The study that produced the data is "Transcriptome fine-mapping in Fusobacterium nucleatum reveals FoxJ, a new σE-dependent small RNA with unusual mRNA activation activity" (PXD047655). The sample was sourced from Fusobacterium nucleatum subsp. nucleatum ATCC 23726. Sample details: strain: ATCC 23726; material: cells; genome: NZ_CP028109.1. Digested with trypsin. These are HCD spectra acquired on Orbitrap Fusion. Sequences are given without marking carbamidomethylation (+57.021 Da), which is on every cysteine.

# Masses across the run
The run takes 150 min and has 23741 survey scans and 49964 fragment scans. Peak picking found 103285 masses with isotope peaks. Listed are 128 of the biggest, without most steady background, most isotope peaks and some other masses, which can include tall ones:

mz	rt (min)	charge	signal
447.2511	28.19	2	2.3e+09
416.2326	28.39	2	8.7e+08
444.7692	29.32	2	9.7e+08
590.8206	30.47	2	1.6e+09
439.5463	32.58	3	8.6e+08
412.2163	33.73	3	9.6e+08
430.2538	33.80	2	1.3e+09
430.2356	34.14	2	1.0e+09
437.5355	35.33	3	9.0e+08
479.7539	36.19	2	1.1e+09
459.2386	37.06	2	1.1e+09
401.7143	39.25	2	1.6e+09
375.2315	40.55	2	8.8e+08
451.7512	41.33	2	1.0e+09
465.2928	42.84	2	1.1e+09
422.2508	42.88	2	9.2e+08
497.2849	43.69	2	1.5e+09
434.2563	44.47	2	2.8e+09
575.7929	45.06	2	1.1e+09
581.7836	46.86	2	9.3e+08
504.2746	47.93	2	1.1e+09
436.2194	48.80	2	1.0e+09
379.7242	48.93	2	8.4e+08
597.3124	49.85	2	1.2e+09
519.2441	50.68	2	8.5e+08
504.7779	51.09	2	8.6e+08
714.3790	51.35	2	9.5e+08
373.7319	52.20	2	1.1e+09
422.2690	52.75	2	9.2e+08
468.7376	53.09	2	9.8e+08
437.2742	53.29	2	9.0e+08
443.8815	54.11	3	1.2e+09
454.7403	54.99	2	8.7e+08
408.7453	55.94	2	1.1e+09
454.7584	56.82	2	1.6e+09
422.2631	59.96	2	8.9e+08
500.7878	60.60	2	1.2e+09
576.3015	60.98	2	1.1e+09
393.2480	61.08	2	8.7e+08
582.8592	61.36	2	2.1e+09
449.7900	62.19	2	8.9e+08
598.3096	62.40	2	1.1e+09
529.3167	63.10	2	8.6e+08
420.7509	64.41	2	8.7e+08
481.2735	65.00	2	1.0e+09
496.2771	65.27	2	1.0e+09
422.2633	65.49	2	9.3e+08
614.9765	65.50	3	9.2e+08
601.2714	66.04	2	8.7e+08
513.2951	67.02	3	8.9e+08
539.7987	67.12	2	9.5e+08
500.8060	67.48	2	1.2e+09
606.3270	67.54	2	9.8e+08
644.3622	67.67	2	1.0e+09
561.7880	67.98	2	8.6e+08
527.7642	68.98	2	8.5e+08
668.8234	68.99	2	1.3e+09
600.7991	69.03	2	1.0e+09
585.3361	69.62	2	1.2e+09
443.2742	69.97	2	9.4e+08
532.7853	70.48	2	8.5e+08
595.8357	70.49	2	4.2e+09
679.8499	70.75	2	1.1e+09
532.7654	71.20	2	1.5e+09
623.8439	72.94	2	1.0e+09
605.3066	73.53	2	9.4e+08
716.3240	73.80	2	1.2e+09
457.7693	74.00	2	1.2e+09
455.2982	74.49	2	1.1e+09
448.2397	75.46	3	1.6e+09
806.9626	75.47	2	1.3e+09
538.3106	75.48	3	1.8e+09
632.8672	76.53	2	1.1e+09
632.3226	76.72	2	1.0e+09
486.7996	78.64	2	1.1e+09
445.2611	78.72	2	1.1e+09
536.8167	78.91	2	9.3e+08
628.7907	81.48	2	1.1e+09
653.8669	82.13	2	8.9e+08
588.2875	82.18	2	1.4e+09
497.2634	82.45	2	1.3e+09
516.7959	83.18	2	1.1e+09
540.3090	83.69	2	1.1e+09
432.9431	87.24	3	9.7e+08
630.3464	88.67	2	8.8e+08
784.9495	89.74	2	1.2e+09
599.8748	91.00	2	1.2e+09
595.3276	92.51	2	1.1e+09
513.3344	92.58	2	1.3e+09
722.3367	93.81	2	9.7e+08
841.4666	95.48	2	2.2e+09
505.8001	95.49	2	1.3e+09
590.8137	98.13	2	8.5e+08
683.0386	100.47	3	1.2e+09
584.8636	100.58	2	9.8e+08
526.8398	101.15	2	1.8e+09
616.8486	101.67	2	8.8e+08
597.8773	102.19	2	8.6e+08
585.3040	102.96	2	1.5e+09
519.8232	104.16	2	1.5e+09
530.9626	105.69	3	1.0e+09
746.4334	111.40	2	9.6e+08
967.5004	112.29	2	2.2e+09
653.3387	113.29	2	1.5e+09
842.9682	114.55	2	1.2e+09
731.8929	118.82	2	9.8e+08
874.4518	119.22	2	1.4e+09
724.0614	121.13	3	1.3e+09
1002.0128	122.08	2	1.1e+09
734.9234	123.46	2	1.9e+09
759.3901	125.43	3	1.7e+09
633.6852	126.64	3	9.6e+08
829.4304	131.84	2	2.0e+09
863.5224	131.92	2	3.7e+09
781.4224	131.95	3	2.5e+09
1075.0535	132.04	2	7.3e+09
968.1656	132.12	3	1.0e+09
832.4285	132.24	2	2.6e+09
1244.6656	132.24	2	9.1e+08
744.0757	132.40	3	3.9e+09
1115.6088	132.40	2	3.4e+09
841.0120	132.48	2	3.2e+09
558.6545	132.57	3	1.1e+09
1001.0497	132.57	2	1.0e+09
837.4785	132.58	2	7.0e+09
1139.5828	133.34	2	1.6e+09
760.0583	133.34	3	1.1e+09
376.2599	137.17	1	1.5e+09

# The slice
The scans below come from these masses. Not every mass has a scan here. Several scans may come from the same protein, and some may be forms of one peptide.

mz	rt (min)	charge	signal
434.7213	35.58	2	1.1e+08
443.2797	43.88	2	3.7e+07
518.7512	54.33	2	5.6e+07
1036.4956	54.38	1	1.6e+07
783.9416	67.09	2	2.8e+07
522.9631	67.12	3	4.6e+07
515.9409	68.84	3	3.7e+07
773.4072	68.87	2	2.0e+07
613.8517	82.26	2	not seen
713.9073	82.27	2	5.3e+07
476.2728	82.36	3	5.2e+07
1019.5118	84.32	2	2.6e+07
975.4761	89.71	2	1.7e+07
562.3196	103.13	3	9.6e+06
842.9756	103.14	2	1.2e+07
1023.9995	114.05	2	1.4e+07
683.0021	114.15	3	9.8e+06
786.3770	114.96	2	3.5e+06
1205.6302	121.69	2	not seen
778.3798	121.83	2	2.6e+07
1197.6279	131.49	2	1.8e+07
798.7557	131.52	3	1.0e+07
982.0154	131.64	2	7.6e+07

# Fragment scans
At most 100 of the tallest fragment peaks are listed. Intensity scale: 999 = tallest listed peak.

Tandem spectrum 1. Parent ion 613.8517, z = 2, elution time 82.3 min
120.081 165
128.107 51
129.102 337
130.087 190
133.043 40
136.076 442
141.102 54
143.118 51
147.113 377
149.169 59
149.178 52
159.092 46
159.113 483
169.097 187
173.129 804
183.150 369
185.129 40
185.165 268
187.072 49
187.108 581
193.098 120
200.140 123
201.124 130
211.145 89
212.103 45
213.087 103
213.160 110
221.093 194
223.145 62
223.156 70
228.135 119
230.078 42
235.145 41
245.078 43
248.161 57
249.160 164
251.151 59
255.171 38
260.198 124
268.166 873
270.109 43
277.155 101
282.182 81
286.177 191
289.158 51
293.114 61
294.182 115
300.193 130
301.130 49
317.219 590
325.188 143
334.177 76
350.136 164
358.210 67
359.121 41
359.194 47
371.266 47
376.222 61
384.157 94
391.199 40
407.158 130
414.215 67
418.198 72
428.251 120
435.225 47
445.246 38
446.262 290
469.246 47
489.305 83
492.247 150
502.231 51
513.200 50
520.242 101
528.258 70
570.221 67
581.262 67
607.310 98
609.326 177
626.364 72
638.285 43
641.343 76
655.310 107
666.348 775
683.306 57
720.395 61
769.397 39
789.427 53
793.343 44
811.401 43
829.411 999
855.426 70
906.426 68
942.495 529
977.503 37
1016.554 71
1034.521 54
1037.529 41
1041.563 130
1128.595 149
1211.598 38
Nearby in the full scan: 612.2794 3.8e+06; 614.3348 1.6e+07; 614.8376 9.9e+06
Peak labels: {"y1 +K": 147.113, "y2 +T": 248.161, "y3 +Q": 376.222, "y4 +I": 489.305, "y5 +H": 626.364, "y6 +Y": 789.427, "y8 +NL": 1016.554, "b2 +PI": 211.145, "b3 +N": 325.188, "y1-H2O": 129.102, "y1-NH3": 130.087, "y3-H2O": 358.210, "y3-NH3": 359.194, "a2": 183.150, "Imm-Y": 136.076}
Ranked matches:
1. PINLYHIQTK (0.95)
Protein: Proline--tRNA ligase (proS, Q8RIE2)

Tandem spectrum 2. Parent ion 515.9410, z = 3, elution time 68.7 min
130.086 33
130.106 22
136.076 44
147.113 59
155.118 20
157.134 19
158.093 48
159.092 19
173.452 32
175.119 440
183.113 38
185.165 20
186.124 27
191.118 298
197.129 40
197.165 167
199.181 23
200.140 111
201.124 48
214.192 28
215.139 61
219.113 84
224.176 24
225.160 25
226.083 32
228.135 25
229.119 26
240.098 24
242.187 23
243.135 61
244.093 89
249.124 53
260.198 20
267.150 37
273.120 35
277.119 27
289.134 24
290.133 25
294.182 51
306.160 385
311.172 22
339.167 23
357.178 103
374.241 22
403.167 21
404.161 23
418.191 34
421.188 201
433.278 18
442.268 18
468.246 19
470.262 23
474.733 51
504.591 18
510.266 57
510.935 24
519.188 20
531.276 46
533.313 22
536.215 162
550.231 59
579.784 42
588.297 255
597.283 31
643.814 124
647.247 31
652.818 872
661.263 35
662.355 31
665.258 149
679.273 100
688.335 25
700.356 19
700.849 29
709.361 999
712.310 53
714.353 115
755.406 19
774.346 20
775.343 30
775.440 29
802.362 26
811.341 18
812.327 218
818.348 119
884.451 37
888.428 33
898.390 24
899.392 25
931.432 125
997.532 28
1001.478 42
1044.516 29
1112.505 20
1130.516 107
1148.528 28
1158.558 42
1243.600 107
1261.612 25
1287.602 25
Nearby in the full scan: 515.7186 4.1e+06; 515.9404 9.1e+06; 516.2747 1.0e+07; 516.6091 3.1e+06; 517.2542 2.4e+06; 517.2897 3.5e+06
Peak labels: {"y1 +R": 175.119, "y3 +MD": 421.188, "y4 +E": 550.231, "y5 +E": 679.273, "y6(2+) +R": 418.191, "y7(2+) +I": 474.733, "y8(2+) +I": 531.276, "y9(2+) +N": 588.297, "y10(2+) +E": 652.818, "y11(2+) +I": 709.361, "b2 +KI": 242.187, "y1-NH3": 158.093, "y2-NH3": 273.120, "y3-NH3": 404.161, "y5-H2O": 661.263, "y6-NH3": 818.348, "y7-NH3": 931.432, "y8-NH3": 1044.516, "y9-NH3": 1158.558, "y9-NH3(2+)": 579.784, "y10-NH3": 1287.602, "y10-H2O(2+)": 643.814, "y11-H2O(2+)": 700.356, "y11-NH3(2+)": 700.849, "b2-H2O": 224.176, "b2-NH3": 225.160, "b4-NH3": 468.246, "a2": 214.192, "precursor-NH3(3+)": 510.266, "internal-NI-CO": 200.140, "internal-IE-CO": 215.139, "internal-EN-H2O": 226.083, "internal-NI": 228.135, "internal-IE": 243.135, "internal-EN": 244.093, "internal-IEN-H2O": 339.167, "internal-IEN": 357.178, "internal-IENI": 470.262}
Ranked matches:
1. KIENIIREEMDR (0.99)
Protein: a variant or close relative of Proline--tRNA ligase (proS, Q8RIE2)

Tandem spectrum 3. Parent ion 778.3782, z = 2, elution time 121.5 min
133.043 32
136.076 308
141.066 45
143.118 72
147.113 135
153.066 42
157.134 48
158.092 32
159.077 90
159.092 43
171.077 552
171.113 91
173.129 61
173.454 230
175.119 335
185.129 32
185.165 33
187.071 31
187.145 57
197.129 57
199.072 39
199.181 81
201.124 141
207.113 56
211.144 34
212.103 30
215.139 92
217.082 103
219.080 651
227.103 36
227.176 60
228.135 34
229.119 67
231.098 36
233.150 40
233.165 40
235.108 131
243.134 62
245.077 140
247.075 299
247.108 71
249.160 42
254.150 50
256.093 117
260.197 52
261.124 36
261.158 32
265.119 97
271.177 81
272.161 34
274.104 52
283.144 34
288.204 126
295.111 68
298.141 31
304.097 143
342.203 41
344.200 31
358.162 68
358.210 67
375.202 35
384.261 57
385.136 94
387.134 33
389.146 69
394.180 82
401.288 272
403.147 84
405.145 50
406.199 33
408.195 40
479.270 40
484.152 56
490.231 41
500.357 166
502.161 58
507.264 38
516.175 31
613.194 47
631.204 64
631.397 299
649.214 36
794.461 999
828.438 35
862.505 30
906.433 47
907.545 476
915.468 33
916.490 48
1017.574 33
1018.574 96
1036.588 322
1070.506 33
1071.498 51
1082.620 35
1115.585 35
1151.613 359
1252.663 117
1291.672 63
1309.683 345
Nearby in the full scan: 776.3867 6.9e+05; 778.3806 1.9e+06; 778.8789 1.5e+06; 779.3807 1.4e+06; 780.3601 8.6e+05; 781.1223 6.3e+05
Peak labels: {"y1 +R": 175.119, "y2 +I": 288.204, "y3 +L": 401.288, "y4 +V": 500.357, "y5 +M": 631.397, "y6 +Y": 794.461, "y7 +I": 907.545, "y8 +E": 1036.588, "y9 +D": 1151.613, "y10 +T": 1252.663, "y11 +G": 1309.683, "b2 +DM": 247.075, "b3 +G": 304.097, "b4 +T": 405.145, "b6 +DE": 649.214, "y1-NH3": 158.092, "y2-NH3": 271.177, "y3-NH3": 384.261, "y8-H2O": 1018.574, "y11-H2O": 1291.672, "b4-H2O": 387.134, "b5-H2O": 502.161, "b6-H2O": 631.204, "a2": 219.080, "internal-GT-H2O": 141.066, "internal-GT": 159.077, "internal-TD-H2O": 199.072, "internal-LI-CO": 199.181, "internal-EI-CO": 215.139, "internal-TD": 217.082, "internal-LI": 227.176, "internal-EI": 243.134, "internal-DE": 245.077, "internal-GTD-H2O": 256.093, "internal-GTD": 274.104, "internal-YM": 295.111, "internal-MVL": 344.200, "internal-DEI": 358.162, "internal-YMV": 394.180, "internal-GTDE": 403.147, "internal-EIY": 406.199, "internal-IYM": 408.195, "internal-IYMV": 507.264, "Imm-Y": 136.076}
Ranked matches:
1. DMGTDEIYMVLIR (0.99)
Protein: Proline--tRNA ligase (proS, Q8RIE2)

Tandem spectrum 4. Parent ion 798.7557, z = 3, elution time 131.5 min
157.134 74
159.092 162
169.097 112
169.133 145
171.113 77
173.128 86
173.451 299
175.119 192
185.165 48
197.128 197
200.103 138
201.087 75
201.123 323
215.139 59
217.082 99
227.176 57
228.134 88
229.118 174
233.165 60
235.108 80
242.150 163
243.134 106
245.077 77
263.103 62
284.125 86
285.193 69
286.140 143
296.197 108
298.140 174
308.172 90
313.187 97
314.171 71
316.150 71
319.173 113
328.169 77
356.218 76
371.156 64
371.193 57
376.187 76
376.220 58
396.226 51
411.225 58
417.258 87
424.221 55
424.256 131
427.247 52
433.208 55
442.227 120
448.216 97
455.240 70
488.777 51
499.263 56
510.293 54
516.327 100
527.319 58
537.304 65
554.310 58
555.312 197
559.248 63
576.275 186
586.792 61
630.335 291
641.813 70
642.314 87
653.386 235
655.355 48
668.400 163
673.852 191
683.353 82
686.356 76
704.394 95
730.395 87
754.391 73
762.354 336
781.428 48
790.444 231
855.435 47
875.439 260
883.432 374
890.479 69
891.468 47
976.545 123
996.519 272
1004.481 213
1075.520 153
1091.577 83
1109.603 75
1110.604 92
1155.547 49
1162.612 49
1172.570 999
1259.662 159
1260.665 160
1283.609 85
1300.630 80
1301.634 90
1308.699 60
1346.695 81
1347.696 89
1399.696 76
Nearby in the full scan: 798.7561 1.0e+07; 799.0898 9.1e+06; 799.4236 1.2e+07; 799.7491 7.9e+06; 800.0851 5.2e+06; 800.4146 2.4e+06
Peak labels: {"y1 +R": 175.119, "y3 +SG": 319.173, "y4 +E": 448.216, "y5 +Q": 576.275, "y6 +W": 762.354, "y7 +L": 875.439, "y8 +E": 1004.481, "y9 +A": 1075.520, "y10 +P": 1172.570, "y10(2+)": 586.792, "y11 +Q": 1300.630, "y12 +V": 1399.696, "b3 +AGA": 200.103, "b4 +L": 313.187, "b5 +E": 442.227, "b6 +L": 555.312, "b7 +L": 668.400, "y5-NH3": 559.248, "y10-NH3": 1155.547, "y11-NH3": 1283.609, "y11-H2O(2+)": 641.813, "b5-H2O": 424.221, "b6-H2O": 537.304, "b8-H2O": 781.428, "a4": 285.193, "a6": 527.319, "internal-GAL": 242.150, "internal-PVV": 296.197, "internal-PAE": 298.140, "internal-ALE": 314.171, "internal-MPV": 328.169, "internal-LEL": 356.218, "internal-GALE": 371.193, "internal-VQPA": 396.226, "internal-PAEL": 411.225, "internal-PVVQ": 424.256, "Imm-W": 159.092, "y11-H2O(2+) M+1": 642.314, "y11 M+1": 1301.634}
Ranked matches:
1. AGALELLMPVVQPAELWQESGR (0.99)
Protein: Proline--tRNA ligase (proS, Q8RIE2)
Probable co-eluting peptide: IGHFVEAEILQAIGIDFIDESEVLSPADSVHHVNKR (5+, m/z 797.82): b2 171.113, b3 308.172, y3 417.258, b4 455.240, y4 516.327, b5 554.310, y5 653.386, b6 683.353, b7 754.391, y6 790.444, b8 883.432, y8 976.545, b9 996.519, y9 1091.577, b10 1109.603, y10 1162.612, y11 1259.662, b12 1308.699, y12 1346.695

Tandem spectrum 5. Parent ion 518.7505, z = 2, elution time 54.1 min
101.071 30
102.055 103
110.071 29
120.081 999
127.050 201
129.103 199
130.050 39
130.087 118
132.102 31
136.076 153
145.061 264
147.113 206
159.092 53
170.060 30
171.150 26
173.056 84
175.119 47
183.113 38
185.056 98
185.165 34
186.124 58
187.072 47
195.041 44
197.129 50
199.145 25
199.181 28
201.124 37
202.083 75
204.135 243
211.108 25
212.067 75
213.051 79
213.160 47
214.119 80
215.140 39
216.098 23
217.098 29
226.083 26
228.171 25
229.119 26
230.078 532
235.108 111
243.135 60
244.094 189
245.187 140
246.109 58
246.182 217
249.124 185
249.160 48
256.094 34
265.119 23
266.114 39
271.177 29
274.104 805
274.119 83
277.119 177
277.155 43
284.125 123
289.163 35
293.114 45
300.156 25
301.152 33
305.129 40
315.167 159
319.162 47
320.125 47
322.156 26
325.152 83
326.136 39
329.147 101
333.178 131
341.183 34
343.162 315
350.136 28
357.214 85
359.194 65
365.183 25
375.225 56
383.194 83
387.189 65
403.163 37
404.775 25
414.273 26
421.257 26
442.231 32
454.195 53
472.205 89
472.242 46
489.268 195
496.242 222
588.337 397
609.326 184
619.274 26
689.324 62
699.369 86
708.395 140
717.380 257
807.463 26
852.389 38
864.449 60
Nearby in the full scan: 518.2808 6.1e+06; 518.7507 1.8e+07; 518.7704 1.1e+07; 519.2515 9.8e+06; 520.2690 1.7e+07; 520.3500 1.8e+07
Peak labels: {"y1 +K": 147.113, "y2 +V": 246.182, "y3 +E": 375.225, "y4 +N": 489.268, "y5 +V": 588.337, "y6 +E": 717.380, "y6(2+)": 359.194, "y7 +F": 864.449, "b2 +GD": 173.056, "b3 +F": 320.125, "y1-H2O": 129.103, "y1-NH3": 130.087, "y2-H2O": 228.171, "y3-H2O": 357.214, "y4-NH3": 472.242, "y6-H2O": 699.369, "a2": 145.061, "internal-EVN-H2O": 325.152, "internal-EVN": 343.162, "internal-VNEV": 442.231, "internal-EVNE": 472.205, "Imm-E": 102.055, "Imm-F": 120.081}
Ranked matches:
1. GDFEVNEVK (0.99)
Protein: Proline--tRNA ligase (proS, Q8RIE2)

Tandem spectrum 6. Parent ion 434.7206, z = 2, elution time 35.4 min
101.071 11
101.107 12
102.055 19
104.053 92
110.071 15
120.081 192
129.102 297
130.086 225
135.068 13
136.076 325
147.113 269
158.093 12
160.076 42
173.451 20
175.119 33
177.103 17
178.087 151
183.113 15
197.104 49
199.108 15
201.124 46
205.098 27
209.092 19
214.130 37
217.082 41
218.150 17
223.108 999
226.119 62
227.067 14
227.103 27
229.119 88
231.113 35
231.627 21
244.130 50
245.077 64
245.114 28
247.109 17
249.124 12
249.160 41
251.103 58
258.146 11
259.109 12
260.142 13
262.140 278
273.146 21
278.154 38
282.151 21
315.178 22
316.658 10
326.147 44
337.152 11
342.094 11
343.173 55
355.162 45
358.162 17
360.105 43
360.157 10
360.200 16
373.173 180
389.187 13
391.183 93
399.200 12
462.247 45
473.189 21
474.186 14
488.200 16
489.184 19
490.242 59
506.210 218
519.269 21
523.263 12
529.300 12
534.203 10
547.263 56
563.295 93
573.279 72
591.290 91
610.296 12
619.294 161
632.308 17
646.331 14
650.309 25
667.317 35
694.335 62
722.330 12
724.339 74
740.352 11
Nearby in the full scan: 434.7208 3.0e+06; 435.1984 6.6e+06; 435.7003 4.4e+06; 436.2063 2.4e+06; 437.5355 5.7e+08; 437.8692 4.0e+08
Peak labels: {"y1 +K": 147.113, "y2 +M": 278.154, "b2 +GR": 214.130, "b3 +E": 343.173, "b4 +F": 490.242, "b5 +T": 591.290, "b6 +M": 722.330, "y1-H2O": 129.102, "y1-NH3": 130.086, "y2-H2O": 260.142, "b2-NH3": 197.104, "b3-NH3": 326.147, "b5-H2O": 573.279, "a3": 315.178, "a4": 462.247, "a5": 563.295, "a6": 694.335, "Imm-K": 101.107, "Imm-E": 102.055, "Imm-M": 104.053, "Imm-F": 120.081}
Ranked matches:
1. GREFTMK (0.98)
Protein: Proline--tRNA ligase (proS, Q8RIE2)

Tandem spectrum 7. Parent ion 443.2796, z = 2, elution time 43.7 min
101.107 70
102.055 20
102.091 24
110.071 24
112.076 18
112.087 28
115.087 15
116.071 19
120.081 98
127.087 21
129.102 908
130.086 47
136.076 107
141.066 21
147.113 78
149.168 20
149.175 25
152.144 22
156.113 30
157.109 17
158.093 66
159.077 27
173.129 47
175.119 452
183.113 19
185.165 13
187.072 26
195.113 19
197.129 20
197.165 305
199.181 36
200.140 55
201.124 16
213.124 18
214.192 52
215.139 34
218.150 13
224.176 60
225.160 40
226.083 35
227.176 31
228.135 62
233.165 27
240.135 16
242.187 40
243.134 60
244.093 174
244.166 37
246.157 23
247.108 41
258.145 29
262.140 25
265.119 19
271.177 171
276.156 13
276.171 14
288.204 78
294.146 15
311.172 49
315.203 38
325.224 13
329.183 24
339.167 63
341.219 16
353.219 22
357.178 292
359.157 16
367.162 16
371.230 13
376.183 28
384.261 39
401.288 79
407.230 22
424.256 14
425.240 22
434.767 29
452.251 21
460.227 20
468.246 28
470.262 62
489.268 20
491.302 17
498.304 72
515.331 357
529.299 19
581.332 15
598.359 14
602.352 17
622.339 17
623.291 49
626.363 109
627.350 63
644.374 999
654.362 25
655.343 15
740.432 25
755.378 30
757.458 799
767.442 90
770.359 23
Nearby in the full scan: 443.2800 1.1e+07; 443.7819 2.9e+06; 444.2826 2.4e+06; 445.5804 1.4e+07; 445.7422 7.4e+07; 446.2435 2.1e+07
Peak labels: {"y1 +R": 175.119, "y2 +I": 288.204, "y3 +I": 401.288, "y4 +N": 515.331, "y5 +E": 644.374, "y6 +I": 757.458, "b2 +KI": 242.187, "b3 +E": 371.230, "b5 +NI": 598.359, "y1-H2O": 157.109, "y1-NH3": 158.093, "y2-NH3": 271.177, "y3-NH3": 384.261, "y4-NH3": 498.304, "y5-H2O": 626.363, "y5-NH3": 627.350, "y6-NH3": 740.432, "b2-H2O": 224.176, "b2-NH3": 225.160, "b3-H2O": 353.219, "b4-NH3": 468.246, "b5-NH3": 581.332, "a1": 101.107, "a2": 214.192, "precursor-NH3(2+)": 434.767, "internal-II-CO": 199.181, "internal-NI-CO": 200.140, "internal-IE-CO": 215.139, "internal-EN-H2O": 226.083, "internal-II": 227.176, "internal-NI": 228.135, "internal-IE": 243.134, "internal-EN": 244.093, "internal-IEN-H2O": 339.167, "internal-NII": 341.219, "internal-IEN": 357.178, "internal-IENI": 470.262, "Imm-E": 102.055, "Imm-R-NH3": 112.087}
Ranked matches:
1. KIENIIR (0.99)
Protein: a variant or close relative of Proline--tRNA ligase (proS, Q8RIE2)

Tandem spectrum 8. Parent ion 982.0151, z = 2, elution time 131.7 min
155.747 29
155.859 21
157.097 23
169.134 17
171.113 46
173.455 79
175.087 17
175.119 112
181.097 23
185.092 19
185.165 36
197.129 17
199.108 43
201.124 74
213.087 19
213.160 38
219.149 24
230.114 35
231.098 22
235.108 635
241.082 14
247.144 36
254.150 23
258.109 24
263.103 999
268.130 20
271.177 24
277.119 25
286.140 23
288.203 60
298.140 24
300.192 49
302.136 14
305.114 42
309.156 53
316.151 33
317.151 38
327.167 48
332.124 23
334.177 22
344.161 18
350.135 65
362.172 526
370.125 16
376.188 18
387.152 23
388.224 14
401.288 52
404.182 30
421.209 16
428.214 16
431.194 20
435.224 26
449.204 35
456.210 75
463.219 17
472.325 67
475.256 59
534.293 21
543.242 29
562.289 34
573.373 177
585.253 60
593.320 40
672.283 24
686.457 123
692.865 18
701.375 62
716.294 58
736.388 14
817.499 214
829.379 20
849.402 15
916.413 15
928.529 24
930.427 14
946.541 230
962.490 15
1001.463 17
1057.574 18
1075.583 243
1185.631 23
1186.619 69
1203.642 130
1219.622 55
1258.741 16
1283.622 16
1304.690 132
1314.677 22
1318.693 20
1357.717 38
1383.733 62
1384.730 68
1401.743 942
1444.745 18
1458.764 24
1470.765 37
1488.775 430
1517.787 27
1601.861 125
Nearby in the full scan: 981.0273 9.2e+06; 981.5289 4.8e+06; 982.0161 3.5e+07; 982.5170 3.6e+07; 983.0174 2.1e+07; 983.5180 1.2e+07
Peak labels: {"y1 +R": 175.119, "y2 +I": 288.203, "y3 +I": 401.288, "y4 +A": 472.325, "y5 +T": 573.373, "y6 +I": 686.457, "y7 +M": 817.499, "y8 +E": 946.541, "y9 +E": 1075.583, "y10 +Q": 1203.642, "y11 +T": 1304.690, "y12 +P": 1401.743, "y12(2+)": 701.375, "y13 +S": 1488.775, "y14 +L": 1601.861, "b2 +DF": 263.103, "b3 +V": 362.172, "b4 +L": 475.256, "b5 +S": 562.289, "y2-NH3": 271.177, "y8-H2O": 928.529, "y9-H2O": 1057.574, "y10-H2O": 1185.631, "y10-NH3": 1186.619, "y10-H2O(2+)": 593.320, "y12-H2O": 1383.733, "y12-NH3(2+)": 692.865, "y13-H2O": 1470.765, "b3-H2O": 344.161, "a2": 235.108, "a3": 334.177, "a5": 534.293, "internal-SP-CO": 157.097, "internal-PT-CO": 171.113, "internal-PT-H2O": 181.097, "internal-SP": 185.092, "internal-VL-CO": 185.165, "internal-PT": 199.108, "internal-LS": 201.124, "internal-VL": 213.160, "internal-FV-CO": 219.149, "internal-TQ": 230.114, "internal-FV": 247.144, "internal-QE": 258.109, "internal-SPT-H2O": 268.130, "internal-SPT": 286.140, "internal-VLS": 300.192, "internal-PTQ-H2O": 309.156, "internal-PTQ": 327.167, "internal-QEE": 387.152, "internal-PTQE": 456.210, "internal-PTQEE": 585.253, "internal-PTQEEM": 716.294, "y12-H2O M+1": 1384.730}
Ranked matches:
1. DFVLSPTQEEMITAIIR (0.99)
Protein: Proline--tRNA ligase (proS, Q8RIE2)

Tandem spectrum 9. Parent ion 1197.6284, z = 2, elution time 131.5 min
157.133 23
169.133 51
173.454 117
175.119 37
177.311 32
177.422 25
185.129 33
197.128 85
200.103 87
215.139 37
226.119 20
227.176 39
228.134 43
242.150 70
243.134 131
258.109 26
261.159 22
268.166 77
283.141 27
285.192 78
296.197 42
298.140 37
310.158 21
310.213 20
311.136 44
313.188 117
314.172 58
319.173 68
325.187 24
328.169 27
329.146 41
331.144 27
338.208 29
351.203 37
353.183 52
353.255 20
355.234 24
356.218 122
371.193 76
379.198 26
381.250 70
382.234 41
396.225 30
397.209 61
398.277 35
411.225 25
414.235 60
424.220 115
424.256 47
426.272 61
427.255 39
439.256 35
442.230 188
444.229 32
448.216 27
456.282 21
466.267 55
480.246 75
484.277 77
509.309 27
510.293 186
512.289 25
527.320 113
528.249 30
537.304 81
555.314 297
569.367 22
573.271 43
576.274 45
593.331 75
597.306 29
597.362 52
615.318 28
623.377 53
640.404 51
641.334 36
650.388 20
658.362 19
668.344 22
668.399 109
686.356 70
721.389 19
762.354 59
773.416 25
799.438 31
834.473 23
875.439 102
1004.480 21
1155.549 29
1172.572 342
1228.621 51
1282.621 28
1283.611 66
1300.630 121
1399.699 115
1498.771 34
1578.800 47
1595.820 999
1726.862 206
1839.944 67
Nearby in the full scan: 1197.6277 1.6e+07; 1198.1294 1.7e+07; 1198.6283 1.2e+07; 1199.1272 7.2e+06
The same neutral mass as scan 4, at another charge and at about the same time. Shared peaks include that scan's y4, y5, y6, y7, y8, y10, y11 and y12.
Peak labels: {"y1 +R": 175.119, "y3 +SG": 319.173, "y4 +E": 448.216, "y5 +Q": 576.274, "y6 +W": 762.354, "y7 +L": 875.439, "y8 +E": 1004.480, "y10 +PA": 1172.572, "y11 +Q": 1300.630, "y12 +V": 1399.699, "y13 +V": 1498.771, "y14 +P": 1595.820, "y15 +M": 1726.862, "y16 +L": 1839.944, "b3 +AGA": 200.103, "b4 +L": 313.188, "b5 +E": 442.230, "b6 +L": 555.314, "b7 +L": 668.399, "b8 +M": 799.438, "y10-NH3": 1155.549, "y11-H2O": 1282.621, "y11-NH3": 1283.611, "y14-NH3": 1578.800, "b5-H2O": 424.220, "b6-H2O": 537.304, "b7-H2O": 650.388, "a4": 285.192, "a5": 414.235, "a6": 527.320, "a7": 640.404, "internal-AL-CO": 157.133, "internal-PV-CO": 169.133, "internal-AL": 185.129, "internal-PV": 197.128, "internal-LE-CO": 215.139, "internal-QP": 226.119, "internal-LL": 227.176, "internal-VQ": 228.134, "internal-GAL": 242.150, "internal-LE": 243.134, "internal-QE": 258.109, "internal-PVV": 296.197, "internal-PAE": 298.140, "internal-ALE": 314.172, "internal-VQP": 325.187, "internal-MPV": 328.169, "internal-LEL-H2O": 338.208, "internal-LEL": 356.218, "internal-GALE": 371.193, "internal-VQPA": 396.225, "internal-PAEL": 411.225, "internal-PVVQ": 424.256, "internal-ALEL": 427.255, "internal-PAELW": 597.306}
Ranked matches:
1. AGALELLMPVVQPAELWQESGR (0.99)
Protein: Proline--tRNA ligase (proS, Q8RIE2)

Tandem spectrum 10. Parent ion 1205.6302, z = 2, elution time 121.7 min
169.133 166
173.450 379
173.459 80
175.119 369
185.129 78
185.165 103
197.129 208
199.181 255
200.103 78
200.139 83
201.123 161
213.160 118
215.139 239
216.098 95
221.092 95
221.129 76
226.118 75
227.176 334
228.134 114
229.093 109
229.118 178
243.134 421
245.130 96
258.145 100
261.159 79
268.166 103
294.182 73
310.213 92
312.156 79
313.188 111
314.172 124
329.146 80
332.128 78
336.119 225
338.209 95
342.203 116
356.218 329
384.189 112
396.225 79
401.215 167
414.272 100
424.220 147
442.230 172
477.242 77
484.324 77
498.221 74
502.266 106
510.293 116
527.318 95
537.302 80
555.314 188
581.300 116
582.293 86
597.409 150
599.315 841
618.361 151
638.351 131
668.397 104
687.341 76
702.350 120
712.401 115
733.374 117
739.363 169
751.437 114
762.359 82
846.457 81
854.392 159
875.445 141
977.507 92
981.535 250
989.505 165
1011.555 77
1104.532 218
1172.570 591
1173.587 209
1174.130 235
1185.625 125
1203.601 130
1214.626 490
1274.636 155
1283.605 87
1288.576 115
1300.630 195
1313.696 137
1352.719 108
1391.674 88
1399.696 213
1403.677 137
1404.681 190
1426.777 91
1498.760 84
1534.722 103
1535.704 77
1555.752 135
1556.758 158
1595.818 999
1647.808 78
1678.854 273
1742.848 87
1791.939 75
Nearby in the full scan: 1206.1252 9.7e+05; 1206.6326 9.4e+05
Against scan 4, this peptide measures about 16.00 Da heavier. The peaks in common include that scan's b6, b7, y1, y6, y7, y10, y11 and y12.
Peak labels: {"y1 +R": 175.119, "y6": 762.359, "y7 +L": 875.445, "y10 +PAE": 1172.570, "y11 +Q": 1300.630, "y12 +V": 1399.696, "y13 +V": 1498.760, "y14 +P": 1595.818, "y15 +M(ox)": 1742.848, "b3 +AGA": 200.103, "b4 +L": 313.188, "b5 +E": 442.230, "b6 +L": 555.314, "b7 +L": 668.397, "b10 +M(ox)PV": 1011.555, "y11-NH3": 1283.605, "y15-CH4SO": 1678.854, "y16-CH4SO": 1791.939, "b5-H2O": 424.220, "b6-H2O": 537.302, "b8-CH4SO": 751.437, "a6": 527.318, "internal-ALE": 314.172, "internal-LEL-H2O": 338.209, "internal-LEL": 356.218, "internal-VQPA": 396.225}
Ranked matches:
1. AGALELLM(ox)PVVQPAELWQESGR (0.99)
Protein: Proline--tRNA ligase (proS, Q8RIE2)

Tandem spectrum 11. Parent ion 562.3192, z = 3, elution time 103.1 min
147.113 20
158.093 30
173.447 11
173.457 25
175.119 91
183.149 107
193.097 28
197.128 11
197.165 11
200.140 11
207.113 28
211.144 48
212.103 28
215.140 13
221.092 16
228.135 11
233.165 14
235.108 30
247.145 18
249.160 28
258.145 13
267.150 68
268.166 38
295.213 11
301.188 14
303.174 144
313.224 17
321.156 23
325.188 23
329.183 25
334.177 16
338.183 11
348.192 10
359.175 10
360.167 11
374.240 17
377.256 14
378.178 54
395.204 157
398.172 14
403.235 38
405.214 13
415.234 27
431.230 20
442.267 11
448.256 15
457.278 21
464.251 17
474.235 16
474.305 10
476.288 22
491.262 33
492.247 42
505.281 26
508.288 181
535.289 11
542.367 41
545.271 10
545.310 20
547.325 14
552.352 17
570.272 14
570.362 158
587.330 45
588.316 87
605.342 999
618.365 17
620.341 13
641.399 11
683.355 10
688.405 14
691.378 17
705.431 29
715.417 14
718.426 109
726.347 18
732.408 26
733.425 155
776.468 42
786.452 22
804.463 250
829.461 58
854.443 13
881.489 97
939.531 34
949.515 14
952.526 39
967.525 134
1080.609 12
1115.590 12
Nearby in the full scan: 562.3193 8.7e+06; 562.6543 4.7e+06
Peak labels: {"y1 +R": 175.119, "y2 +Y": 338.183, "y3 +G": 395.204, "y4 +L": 508.288, "y5 +P": 605.342, "y5(2+)": 303.174, "y6 +L": 718.426, "y7 +Y": 881.489, "y8 +A": 952.526, "y9 +Y": 1115.590, "b3 +KLA": 313.224, "b5 +SG": 457.278, "b6 +I": 570.362, "b7 +Y": 733.425, "b8 +A": 804.463, "b9 +Y": 967.525, "b10 +L": 1080.609, "y1-NH3": 158.093, "y2-NH3": 321.156, "y3-NH3": 378.178, "y4-NH3": 491.262, "y5-NH3": 588.316, "b3-H2O": 295.213, "b6-H2O": 552.352, "b7-H2O": 715.417, "b8-H2O": 786.452, "b9-H2O": 949.515, "a6": 542.367, "a7": 705.431, "a8": 776.468, "a9": 939.531, "internal-LP-CO": 183.149, "internal-GY-CO": 193.097, "internal-YA-CO": 207.113, "internal-LP": 211.144, "internal-GY": 221.092, "internal-YA": 235.108, "internal-SGI": 258.145, "internal-PLG": 268.166, "internal-LASG": 329.183, "internal-GIY": 334.177, "internal-IYA": 348.192, "internal-YAY": 398.172, "internal-GIYA": 405.214, "internal-PLGY": 431.230}
Ranked matches:
1. KLASGIYAYLPLGYR (0.99)
Protein: Proline--tRNA ligase (proS, Q8RIE2)

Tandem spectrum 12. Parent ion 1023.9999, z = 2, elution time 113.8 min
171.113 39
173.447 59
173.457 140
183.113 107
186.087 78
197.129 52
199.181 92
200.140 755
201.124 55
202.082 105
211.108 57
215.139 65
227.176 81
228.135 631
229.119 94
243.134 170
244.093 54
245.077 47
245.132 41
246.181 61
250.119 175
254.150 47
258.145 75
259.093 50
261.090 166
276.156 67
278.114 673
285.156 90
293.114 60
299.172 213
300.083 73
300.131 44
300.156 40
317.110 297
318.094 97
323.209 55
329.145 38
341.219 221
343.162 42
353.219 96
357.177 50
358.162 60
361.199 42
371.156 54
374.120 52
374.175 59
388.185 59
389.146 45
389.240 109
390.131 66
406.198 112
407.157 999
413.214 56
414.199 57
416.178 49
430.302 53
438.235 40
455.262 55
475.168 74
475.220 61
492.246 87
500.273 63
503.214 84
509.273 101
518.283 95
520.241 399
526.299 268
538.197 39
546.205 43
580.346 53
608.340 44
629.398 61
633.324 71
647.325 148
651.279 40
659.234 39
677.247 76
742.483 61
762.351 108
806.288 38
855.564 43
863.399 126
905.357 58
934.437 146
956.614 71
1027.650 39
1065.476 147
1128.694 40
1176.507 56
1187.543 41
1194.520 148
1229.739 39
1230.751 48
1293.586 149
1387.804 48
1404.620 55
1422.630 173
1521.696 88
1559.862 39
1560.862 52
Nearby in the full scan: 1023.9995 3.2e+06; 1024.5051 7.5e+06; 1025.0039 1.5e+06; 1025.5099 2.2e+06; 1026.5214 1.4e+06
Peak labels: {"y2 +EK": 276.156, "y3 +I": 389.240, "y4 +E": 518.283, "y5 +E": 647.325, "y6 +D": 762.351, "y7 +T": 863.399, "y8 +A": 934.437, "y9 +M": 1065.476, "y10 +E": 1194.520, "y11 +V": 1293.586, "y12 +E": 1422.630, "y13 +V": 1521.696, "b2 +NI": 228.135, "b3 +L": 341.219, "b4 +N": 455.262, "b5 +A": 526.299, "y2-H2O": 258.145, "y4-H2O": 500.273, "y10-H2O": 1176.507, "y12-H2O": 1404.620, "b2-NH3": 211.108, "b3-H2O": 323.209, "b4-NH3": 438.235, "b5-NH3": 509.273, "b6-NH3": 608.340, "a2": 200.140, "internal-NAV": 285.156, "internal-LNA": 299.172, "internal-AVE": 300.156, "internal-EVE": 358.162, "internal-DEE": 374.120, "internal-NAVE": 414.199, "internal-TDEE": 475.168}
Ranked matches:
1. NILNAVEVEMATDEEIEK (0.99)
Protein: Proline--tRNA ligase (proS, Q8RIE2)

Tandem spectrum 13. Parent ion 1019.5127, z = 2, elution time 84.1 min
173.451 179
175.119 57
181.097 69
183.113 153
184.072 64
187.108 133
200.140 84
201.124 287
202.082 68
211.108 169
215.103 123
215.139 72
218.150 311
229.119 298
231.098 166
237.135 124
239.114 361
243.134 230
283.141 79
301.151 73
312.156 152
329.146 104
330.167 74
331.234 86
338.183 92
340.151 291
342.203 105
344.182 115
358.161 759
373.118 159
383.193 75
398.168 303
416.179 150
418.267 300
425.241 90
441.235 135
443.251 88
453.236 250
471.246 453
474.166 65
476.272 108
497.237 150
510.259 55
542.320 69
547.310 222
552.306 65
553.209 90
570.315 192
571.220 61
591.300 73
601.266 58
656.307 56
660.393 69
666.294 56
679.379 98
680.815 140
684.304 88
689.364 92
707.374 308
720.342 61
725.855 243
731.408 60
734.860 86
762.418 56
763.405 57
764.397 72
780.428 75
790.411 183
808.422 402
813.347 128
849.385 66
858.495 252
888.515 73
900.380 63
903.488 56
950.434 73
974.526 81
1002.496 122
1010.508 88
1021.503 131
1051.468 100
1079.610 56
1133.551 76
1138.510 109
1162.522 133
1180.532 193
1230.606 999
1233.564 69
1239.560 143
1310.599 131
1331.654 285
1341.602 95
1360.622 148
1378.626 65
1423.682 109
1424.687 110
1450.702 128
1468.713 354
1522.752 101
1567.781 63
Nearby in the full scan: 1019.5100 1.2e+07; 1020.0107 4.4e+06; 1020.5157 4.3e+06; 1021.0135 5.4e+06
Peak labels: {"y2 +AK": 218.150, "y3 +L": 331.234, "y4 +S": 418.267, "y5 +E": 547.310, "y6 +I": 660.393, "y8 +PT": 858.495, "y10 +DC": 1133.551, "y11 +P": 1230.606, "y12 +T": 1331.654, "y13 +H": 1468.713, "y13(2+)": 734.860, "y14 +V": 1567.781, "b2 +EV": 229.119, "b3 +E": 358.161, "b4 +L": 471.246, "b5 +V": 570.315, "b6 +H": 707.374, "b7 +T": 808.422, "b10 +PDC": 1180.532, "b12 +PT": 1378.626, "y2-H2O": 200.140, "y13-H2O": 1450.702, "y13-H2O(2+)": 725.855, "b2-H2O": 211.108, "b3-H2O": 340.151, "b4-H2O": 453.236, "b5-H2O": 552.306, "b6-H2O": 689.364, "b7-H2O": 790.411, "b9-H2O": 1002.496, "b10-H2O": 1162.522, "b12-H2O": 1360.622, "b12-H2O(2+)": 680.815, "a2": 201.124, "a3": 330.167, "a4": 443.251, "a5": 542.320, "a6": 679.379, "a7": 780.428, "precursor-H2O(2+)": 1010.508, "internal-TI": 215.139, "internal-VH": 237.135, "internal-HT": 239.114, "internal-EL": 243.134, "internal-VHT": 338.183, "internal-VEL": 342.203, "internal-TIE": 344.182, "internal-PDC": 373.118, "internal-PTIE": 441.235, "internal-TPDC": 474.166, "internal-PDCPT": 571.220, "internal-PDCPTI": 684.304}
Ranked matches:
1. EVELVHTPDCPTIESLAK (0.99)
Protein: Proline--tRNA ligase (proS, Q8RIE2)

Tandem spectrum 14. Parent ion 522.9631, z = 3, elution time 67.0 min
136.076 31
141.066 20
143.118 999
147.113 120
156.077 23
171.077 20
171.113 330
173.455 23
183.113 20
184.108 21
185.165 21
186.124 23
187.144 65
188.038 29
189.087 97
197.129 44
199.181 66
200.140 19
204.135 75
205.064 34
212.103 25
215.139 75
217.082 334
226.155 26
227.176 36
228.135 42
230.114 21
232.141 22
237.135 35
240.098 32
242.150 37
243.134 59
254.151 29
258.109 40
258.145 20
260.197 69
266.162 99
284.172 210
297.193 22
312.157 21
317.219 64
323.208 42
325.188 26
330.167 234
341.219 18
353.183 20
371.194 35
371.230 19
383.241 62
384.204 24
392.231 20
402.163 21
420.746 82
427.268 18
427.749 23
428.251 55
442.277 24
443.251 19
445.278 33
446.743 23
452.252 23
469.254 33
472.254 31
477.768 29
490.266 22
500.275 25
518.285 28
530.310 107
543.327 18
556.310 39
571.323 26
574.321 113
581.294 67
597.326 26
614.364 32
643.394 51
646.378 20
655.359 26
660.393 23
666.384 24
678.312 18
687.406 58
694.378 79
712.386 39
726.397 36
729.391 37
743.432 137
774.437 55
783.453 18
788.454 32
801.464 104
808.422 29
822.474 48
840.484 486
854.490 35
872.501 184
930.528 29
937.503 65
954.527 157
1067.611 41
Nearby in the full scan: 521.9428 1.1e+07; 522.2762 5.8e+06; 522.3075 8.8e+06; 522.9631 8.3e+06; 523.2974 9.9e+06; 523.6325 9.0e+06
Peak labels: {"y1 +K": 147.113, "y2 +L": 260.197, "y4 +EE": 518.285, "y5 +K": 646.378, "y6 +P": 743.432, "y7 +P": 840.484, "y7(2+)": 420.746, "y8 +N": 954.527, "y8(2+)": 477.768, "y9 +I": 1067.611, "b2 +AV": 171.113, "b3 +S": 258.145, "b5 +EL": 500.275, "y3-H2O": 371.230, "y7-H2O": 822.474, "y8-NH3": 937.503, "y8-NH3(2+)": 469.254, "a2": 143.118, "internal-NP-CO": 184.108, "internal-SE-CO": 189.087, "internal-LI-CO": 199.181, "internal-IN-CO": 200.140, "internal-NP": 212.103, "internal-EL-CO": 215.139, "internal-SE": 217.082, "internal-PK": 226.155, "internal-LI": 227.176, "internal-IN": 228.135, "internal-EL": 243.134, "internal-SEL-H2O": 312.157, "internal-PPK": 323.208, "internal-INP": 325.188, "internal-SEL": 330.167, "internal-LIN": 341.219, "internal-SELI": 443.251, "internal-PPKE": 452.252, "internal-PPKEE": 581.294, "internal-PKEEL": 597.326, "internal-PPKEEL": 694.378}
Ranked matches:
1. AVSELINPPKEELK (0.99)
Protein: Proline--tRNA ligase (proS, Q8RIE2)
Probable co-eluting peptide: GM(ox)KLEEATIEQLGK (3+, m/z 521.61): y2 204.135, b2 205.064, y3 317.219, y4 445.278, y5 574.321, y6 687.406, y7 788.454

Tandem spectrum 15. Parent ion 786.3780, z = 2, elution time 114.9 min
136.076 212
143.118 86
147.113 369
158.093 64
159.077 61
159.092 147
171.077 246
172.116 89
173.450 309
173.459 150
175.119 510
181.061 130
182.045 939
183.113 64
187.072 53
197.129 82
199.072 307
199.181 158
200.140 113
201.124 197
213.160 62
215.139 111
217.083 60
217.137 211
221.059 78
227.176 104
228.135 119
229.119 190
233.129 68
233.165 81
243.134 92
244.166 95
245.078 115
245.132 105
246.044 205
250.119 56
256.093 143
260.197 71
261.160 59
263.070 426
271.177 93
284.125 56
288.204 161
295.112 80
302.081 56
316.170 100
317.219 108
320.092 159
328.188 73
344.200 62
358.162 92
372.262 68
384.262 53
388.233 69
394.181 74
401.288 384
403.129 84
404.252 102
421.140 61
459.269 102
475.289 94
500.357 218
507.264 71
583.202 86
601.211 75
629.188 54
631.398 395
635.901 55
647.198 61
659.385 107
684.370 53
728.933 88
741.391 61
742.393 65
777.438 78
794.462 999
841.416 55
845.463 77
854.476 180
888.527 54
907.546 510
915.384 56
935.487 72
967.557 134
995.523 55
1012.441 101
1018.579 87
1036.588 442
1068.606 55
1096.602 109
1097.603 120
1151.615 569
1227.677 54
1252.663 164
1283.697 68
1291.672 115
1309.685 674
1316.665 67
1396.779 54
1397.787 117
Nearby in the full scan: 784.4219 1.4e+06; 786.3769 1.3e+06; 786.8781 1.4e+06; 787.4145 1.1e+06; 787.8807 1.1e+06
Against scan 3, this peptide measures about 16.00 Da heavier. The peaks in common include that scan's y4, y5, y6, y7, y8, y9, y10 and y11. Moved by the same mass: that scan's b2 to 263.070, b3 to 320.092, b4 to 421.140.
Peak labels: {"y1 +R": 175.119, "y2 +I": 288.204, "y3 +L": 401.288, "y4 +V": 500.357, "y5 +M": 631.398, "y6 +Y": 794.462, "y7 +I": 907.546, "y8 +E": 1036.588, "y9 +D": 1151.615, "y10 +T": 1252.663, "y11 +G": 1309.685, "b2 +DM(ox)": 263.070, "b3 +G": 320.092, "b4 +T": 421.140, "y1-NH3": 158.093, "y2-NH3": 271.177, "y3-NH3": 384.262, "y6-NH3": 777.438, "y8-H2O": 1018.579, "y11-H2O": 1291.672, "b2-CH4SO": 199.072, "b3-CH4SO": 256.093, "b3-H2O": 302.081, "b4-H2O": 403.129, "b6-CH4SO": 601.211, "b6-H2O": 647.198, "internal-GT": 159.077, "internal-LI-CO": 199.181, "internal-VL": 213.160, "internal-EI-CO": 215.139, "internal-TD": 217.083, "internal-LI": 227.176, "internal-EI": 243.134, "internal-DE": 245.078, "internal-YM": 295.112, "internal-MVL": 344.200, "internal-DEI": 358.162, "internal-YMV": 394.181, "internal-IYMV": 507.264, "Imm-Y": 136.076}
Ranked matches:
1. DM(ox)GTDEIYMVLIR (0.99)
Protein: Proline--tRNA ligase (proS, Q8RIE2)
Probable co-eluting peptide: DADRIIGLLEASGIK (2+, m/z 785.94): y1 147.113, b2 187.072, y2 260.197, y3 317.219, y4 404.252, y5 475.289, b6 684.370, b7 741.391, b8 854.476, b9 967.557, b10 1096.602

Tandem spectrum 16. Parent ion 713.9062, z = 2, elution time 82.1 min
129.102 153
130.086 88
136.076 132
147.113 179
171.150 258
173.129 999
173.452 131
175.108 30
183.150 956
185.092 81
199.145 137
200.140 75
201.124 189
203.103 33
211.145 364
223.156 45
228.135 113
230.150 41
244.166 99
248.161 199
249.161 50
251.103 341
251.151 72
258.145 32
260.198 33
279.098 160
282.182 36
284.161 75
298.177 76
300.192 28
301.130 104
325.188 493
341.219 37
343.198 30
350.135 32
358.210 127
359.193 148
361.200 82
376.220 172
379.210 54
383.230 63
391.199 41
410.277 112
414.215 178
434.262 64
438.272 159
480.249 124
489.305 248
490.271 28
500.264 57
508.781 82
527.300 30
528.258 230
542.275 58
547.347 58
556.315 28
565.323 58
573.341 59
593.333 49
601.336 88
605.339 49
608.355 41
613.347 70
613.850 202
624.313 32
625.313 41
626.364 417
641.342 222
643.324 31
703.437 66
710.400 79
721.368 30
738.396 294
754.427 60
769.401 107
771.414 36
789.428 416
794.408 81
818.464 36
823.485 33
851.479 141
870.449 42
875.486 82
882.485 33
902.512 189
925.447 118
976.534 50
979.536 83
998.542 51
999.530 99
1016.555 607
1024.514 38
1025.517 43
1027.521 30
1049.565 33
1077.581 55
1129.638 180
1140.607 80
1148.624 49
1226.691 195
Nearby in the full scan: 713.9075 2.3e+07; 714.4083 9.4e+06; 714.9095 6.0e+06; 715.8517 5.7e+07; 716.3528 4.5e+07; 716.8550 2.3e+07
Against scan 1, this peptide measures about 200.11 Da heavier. Recurring here: that scan's y1, y2, y3, y4, y5, y6 and y8.
Peak labels: {"y1 +K": 147.113, "y2 +T": 248.161, "y3 +Q": 376.220, "y4 +I": 489.305, "y5 +H": 626.364, "y6 +Y": 789.428, "y7 +L": 902.512, "y8 +N": 1016.555, "y8(2+)": 508.781, "y9 +I": 1129.638, "y9(2+)": 565.323, "y10 +P": 1226.691, "y10(2+)": 613.850, "b2 +SL": 201.124, "b3 +P": 298.177, "y1-H2O": 129.102, "y1-NH3": 130.086, "y2-H2O": 230.150, "y3-H2O": 358.210, "y3-NH3": 359.193, "y5-H2O": 608.355, "y6-H2O": 771.414, "y8-H2O": 998.542, "y8-NH3": 999.530, "y8-NH3(2+)": 500.264, "y9-H2O(2+)": 556.315, "y10-NH3(2+)": 605.339, "a2": 173.129, "internal-LP-CO": 183.150, "internal-IN-CO": 200.140, "internal-LP": 211.145, "internal-HI-CO": 223.156, "internal-IN": 228.135, "internal-HI": 251.151, "internal-YH": 301.130, "internal-PIN": 325.188, "internal-INL": 341.219, "internal-IQT": 343.198, "internal-HIQ": 379.210, "internal-NLY": 391.199, "internal-LYH": 414.215, "internal-LPIN": 438.272, "internal-LYHI": 527.300, "internal-NLYH": 528.258, "internal-YHIQ": 542.275, "internal-PINLY": 601.336, "internal-PINLYH": 738.396, "Imm-Y": 136.076}
Ranked matches:
1. SLPINLYHIQTK (0.99)
Protein: Proline--tRNA ligase (proS, Q8RIE2)
Probable co-eluting peptide: DYATTGDGVLSSLK (2+, m/z 713.86): y2 260.198, b2 279.098, b3 350.135, y4 434.262, y5 547.347, y7 703.437, y8 818.464, y9 875.486, y10 976.534, y11 1077.581, y12 1148.624

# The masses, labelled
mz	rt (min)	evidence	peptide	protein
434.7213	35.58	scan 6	GREFTMK	proS
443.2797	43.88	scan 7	KIENIIR	a variant or close relative of proS
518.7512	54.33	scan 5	GDFEVNEVK	proS
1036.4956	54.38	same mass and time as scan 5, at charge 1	GDFEVNEVK	proS
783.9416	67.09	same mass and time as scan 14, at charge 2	AVSELINPPKEELK	proS
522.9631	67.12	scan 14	AVSELINPPKEELK	proS
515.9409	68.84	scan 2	KIENIIREEMDR	a variant or close relative of proS
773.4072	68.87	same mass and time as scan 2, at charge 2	KIENIIREEMDR	a variant or close relative of proS
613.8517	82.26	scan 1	PINLYHIQTK	proS
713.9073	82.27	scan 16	SLPINLYHIQTK	proS
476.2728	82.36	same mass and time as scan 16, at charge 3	SLPINLYHIQTK	proS
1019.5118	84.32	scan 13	EVELVHTPDCPTIESLAK	proS
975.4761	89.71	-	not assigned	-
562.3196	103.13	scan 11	KLASGIYAYLPLGYR	proS
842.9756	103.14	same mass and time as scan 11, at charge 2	KLASGIYAYLPLGYR	proS
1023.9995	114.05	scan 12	NILNAVEVEMATDEEIEK	proS
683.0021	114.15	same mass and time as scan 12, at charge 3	NILNAVEVEMATDEEIEK	proS
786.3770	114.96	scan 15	DM(ox)GTDEIYMVLIR	proS
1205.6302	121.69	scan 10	AGALELLM(ox)PVVQPAELWQESGR	proS
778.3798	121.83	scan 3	DMGTDEIYMVLIR	proS
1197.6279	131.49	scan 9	AGALELLMPVVQPAELWQESGR	proS
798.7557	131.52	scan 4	AGALELLMPVVQPAELWQESGR	proS
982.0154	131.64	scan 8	DFVLSPTQEEMITAIIR	proS

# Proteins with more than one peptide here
- Scans 1, 2, 3, 4, 5, 6, 7, 8, 9, 10, 11, 12, 13, 14, 15 and 16: 13 peptides of Proline--tRNA ligase (proS, Q8RIE2) or of its close relatives.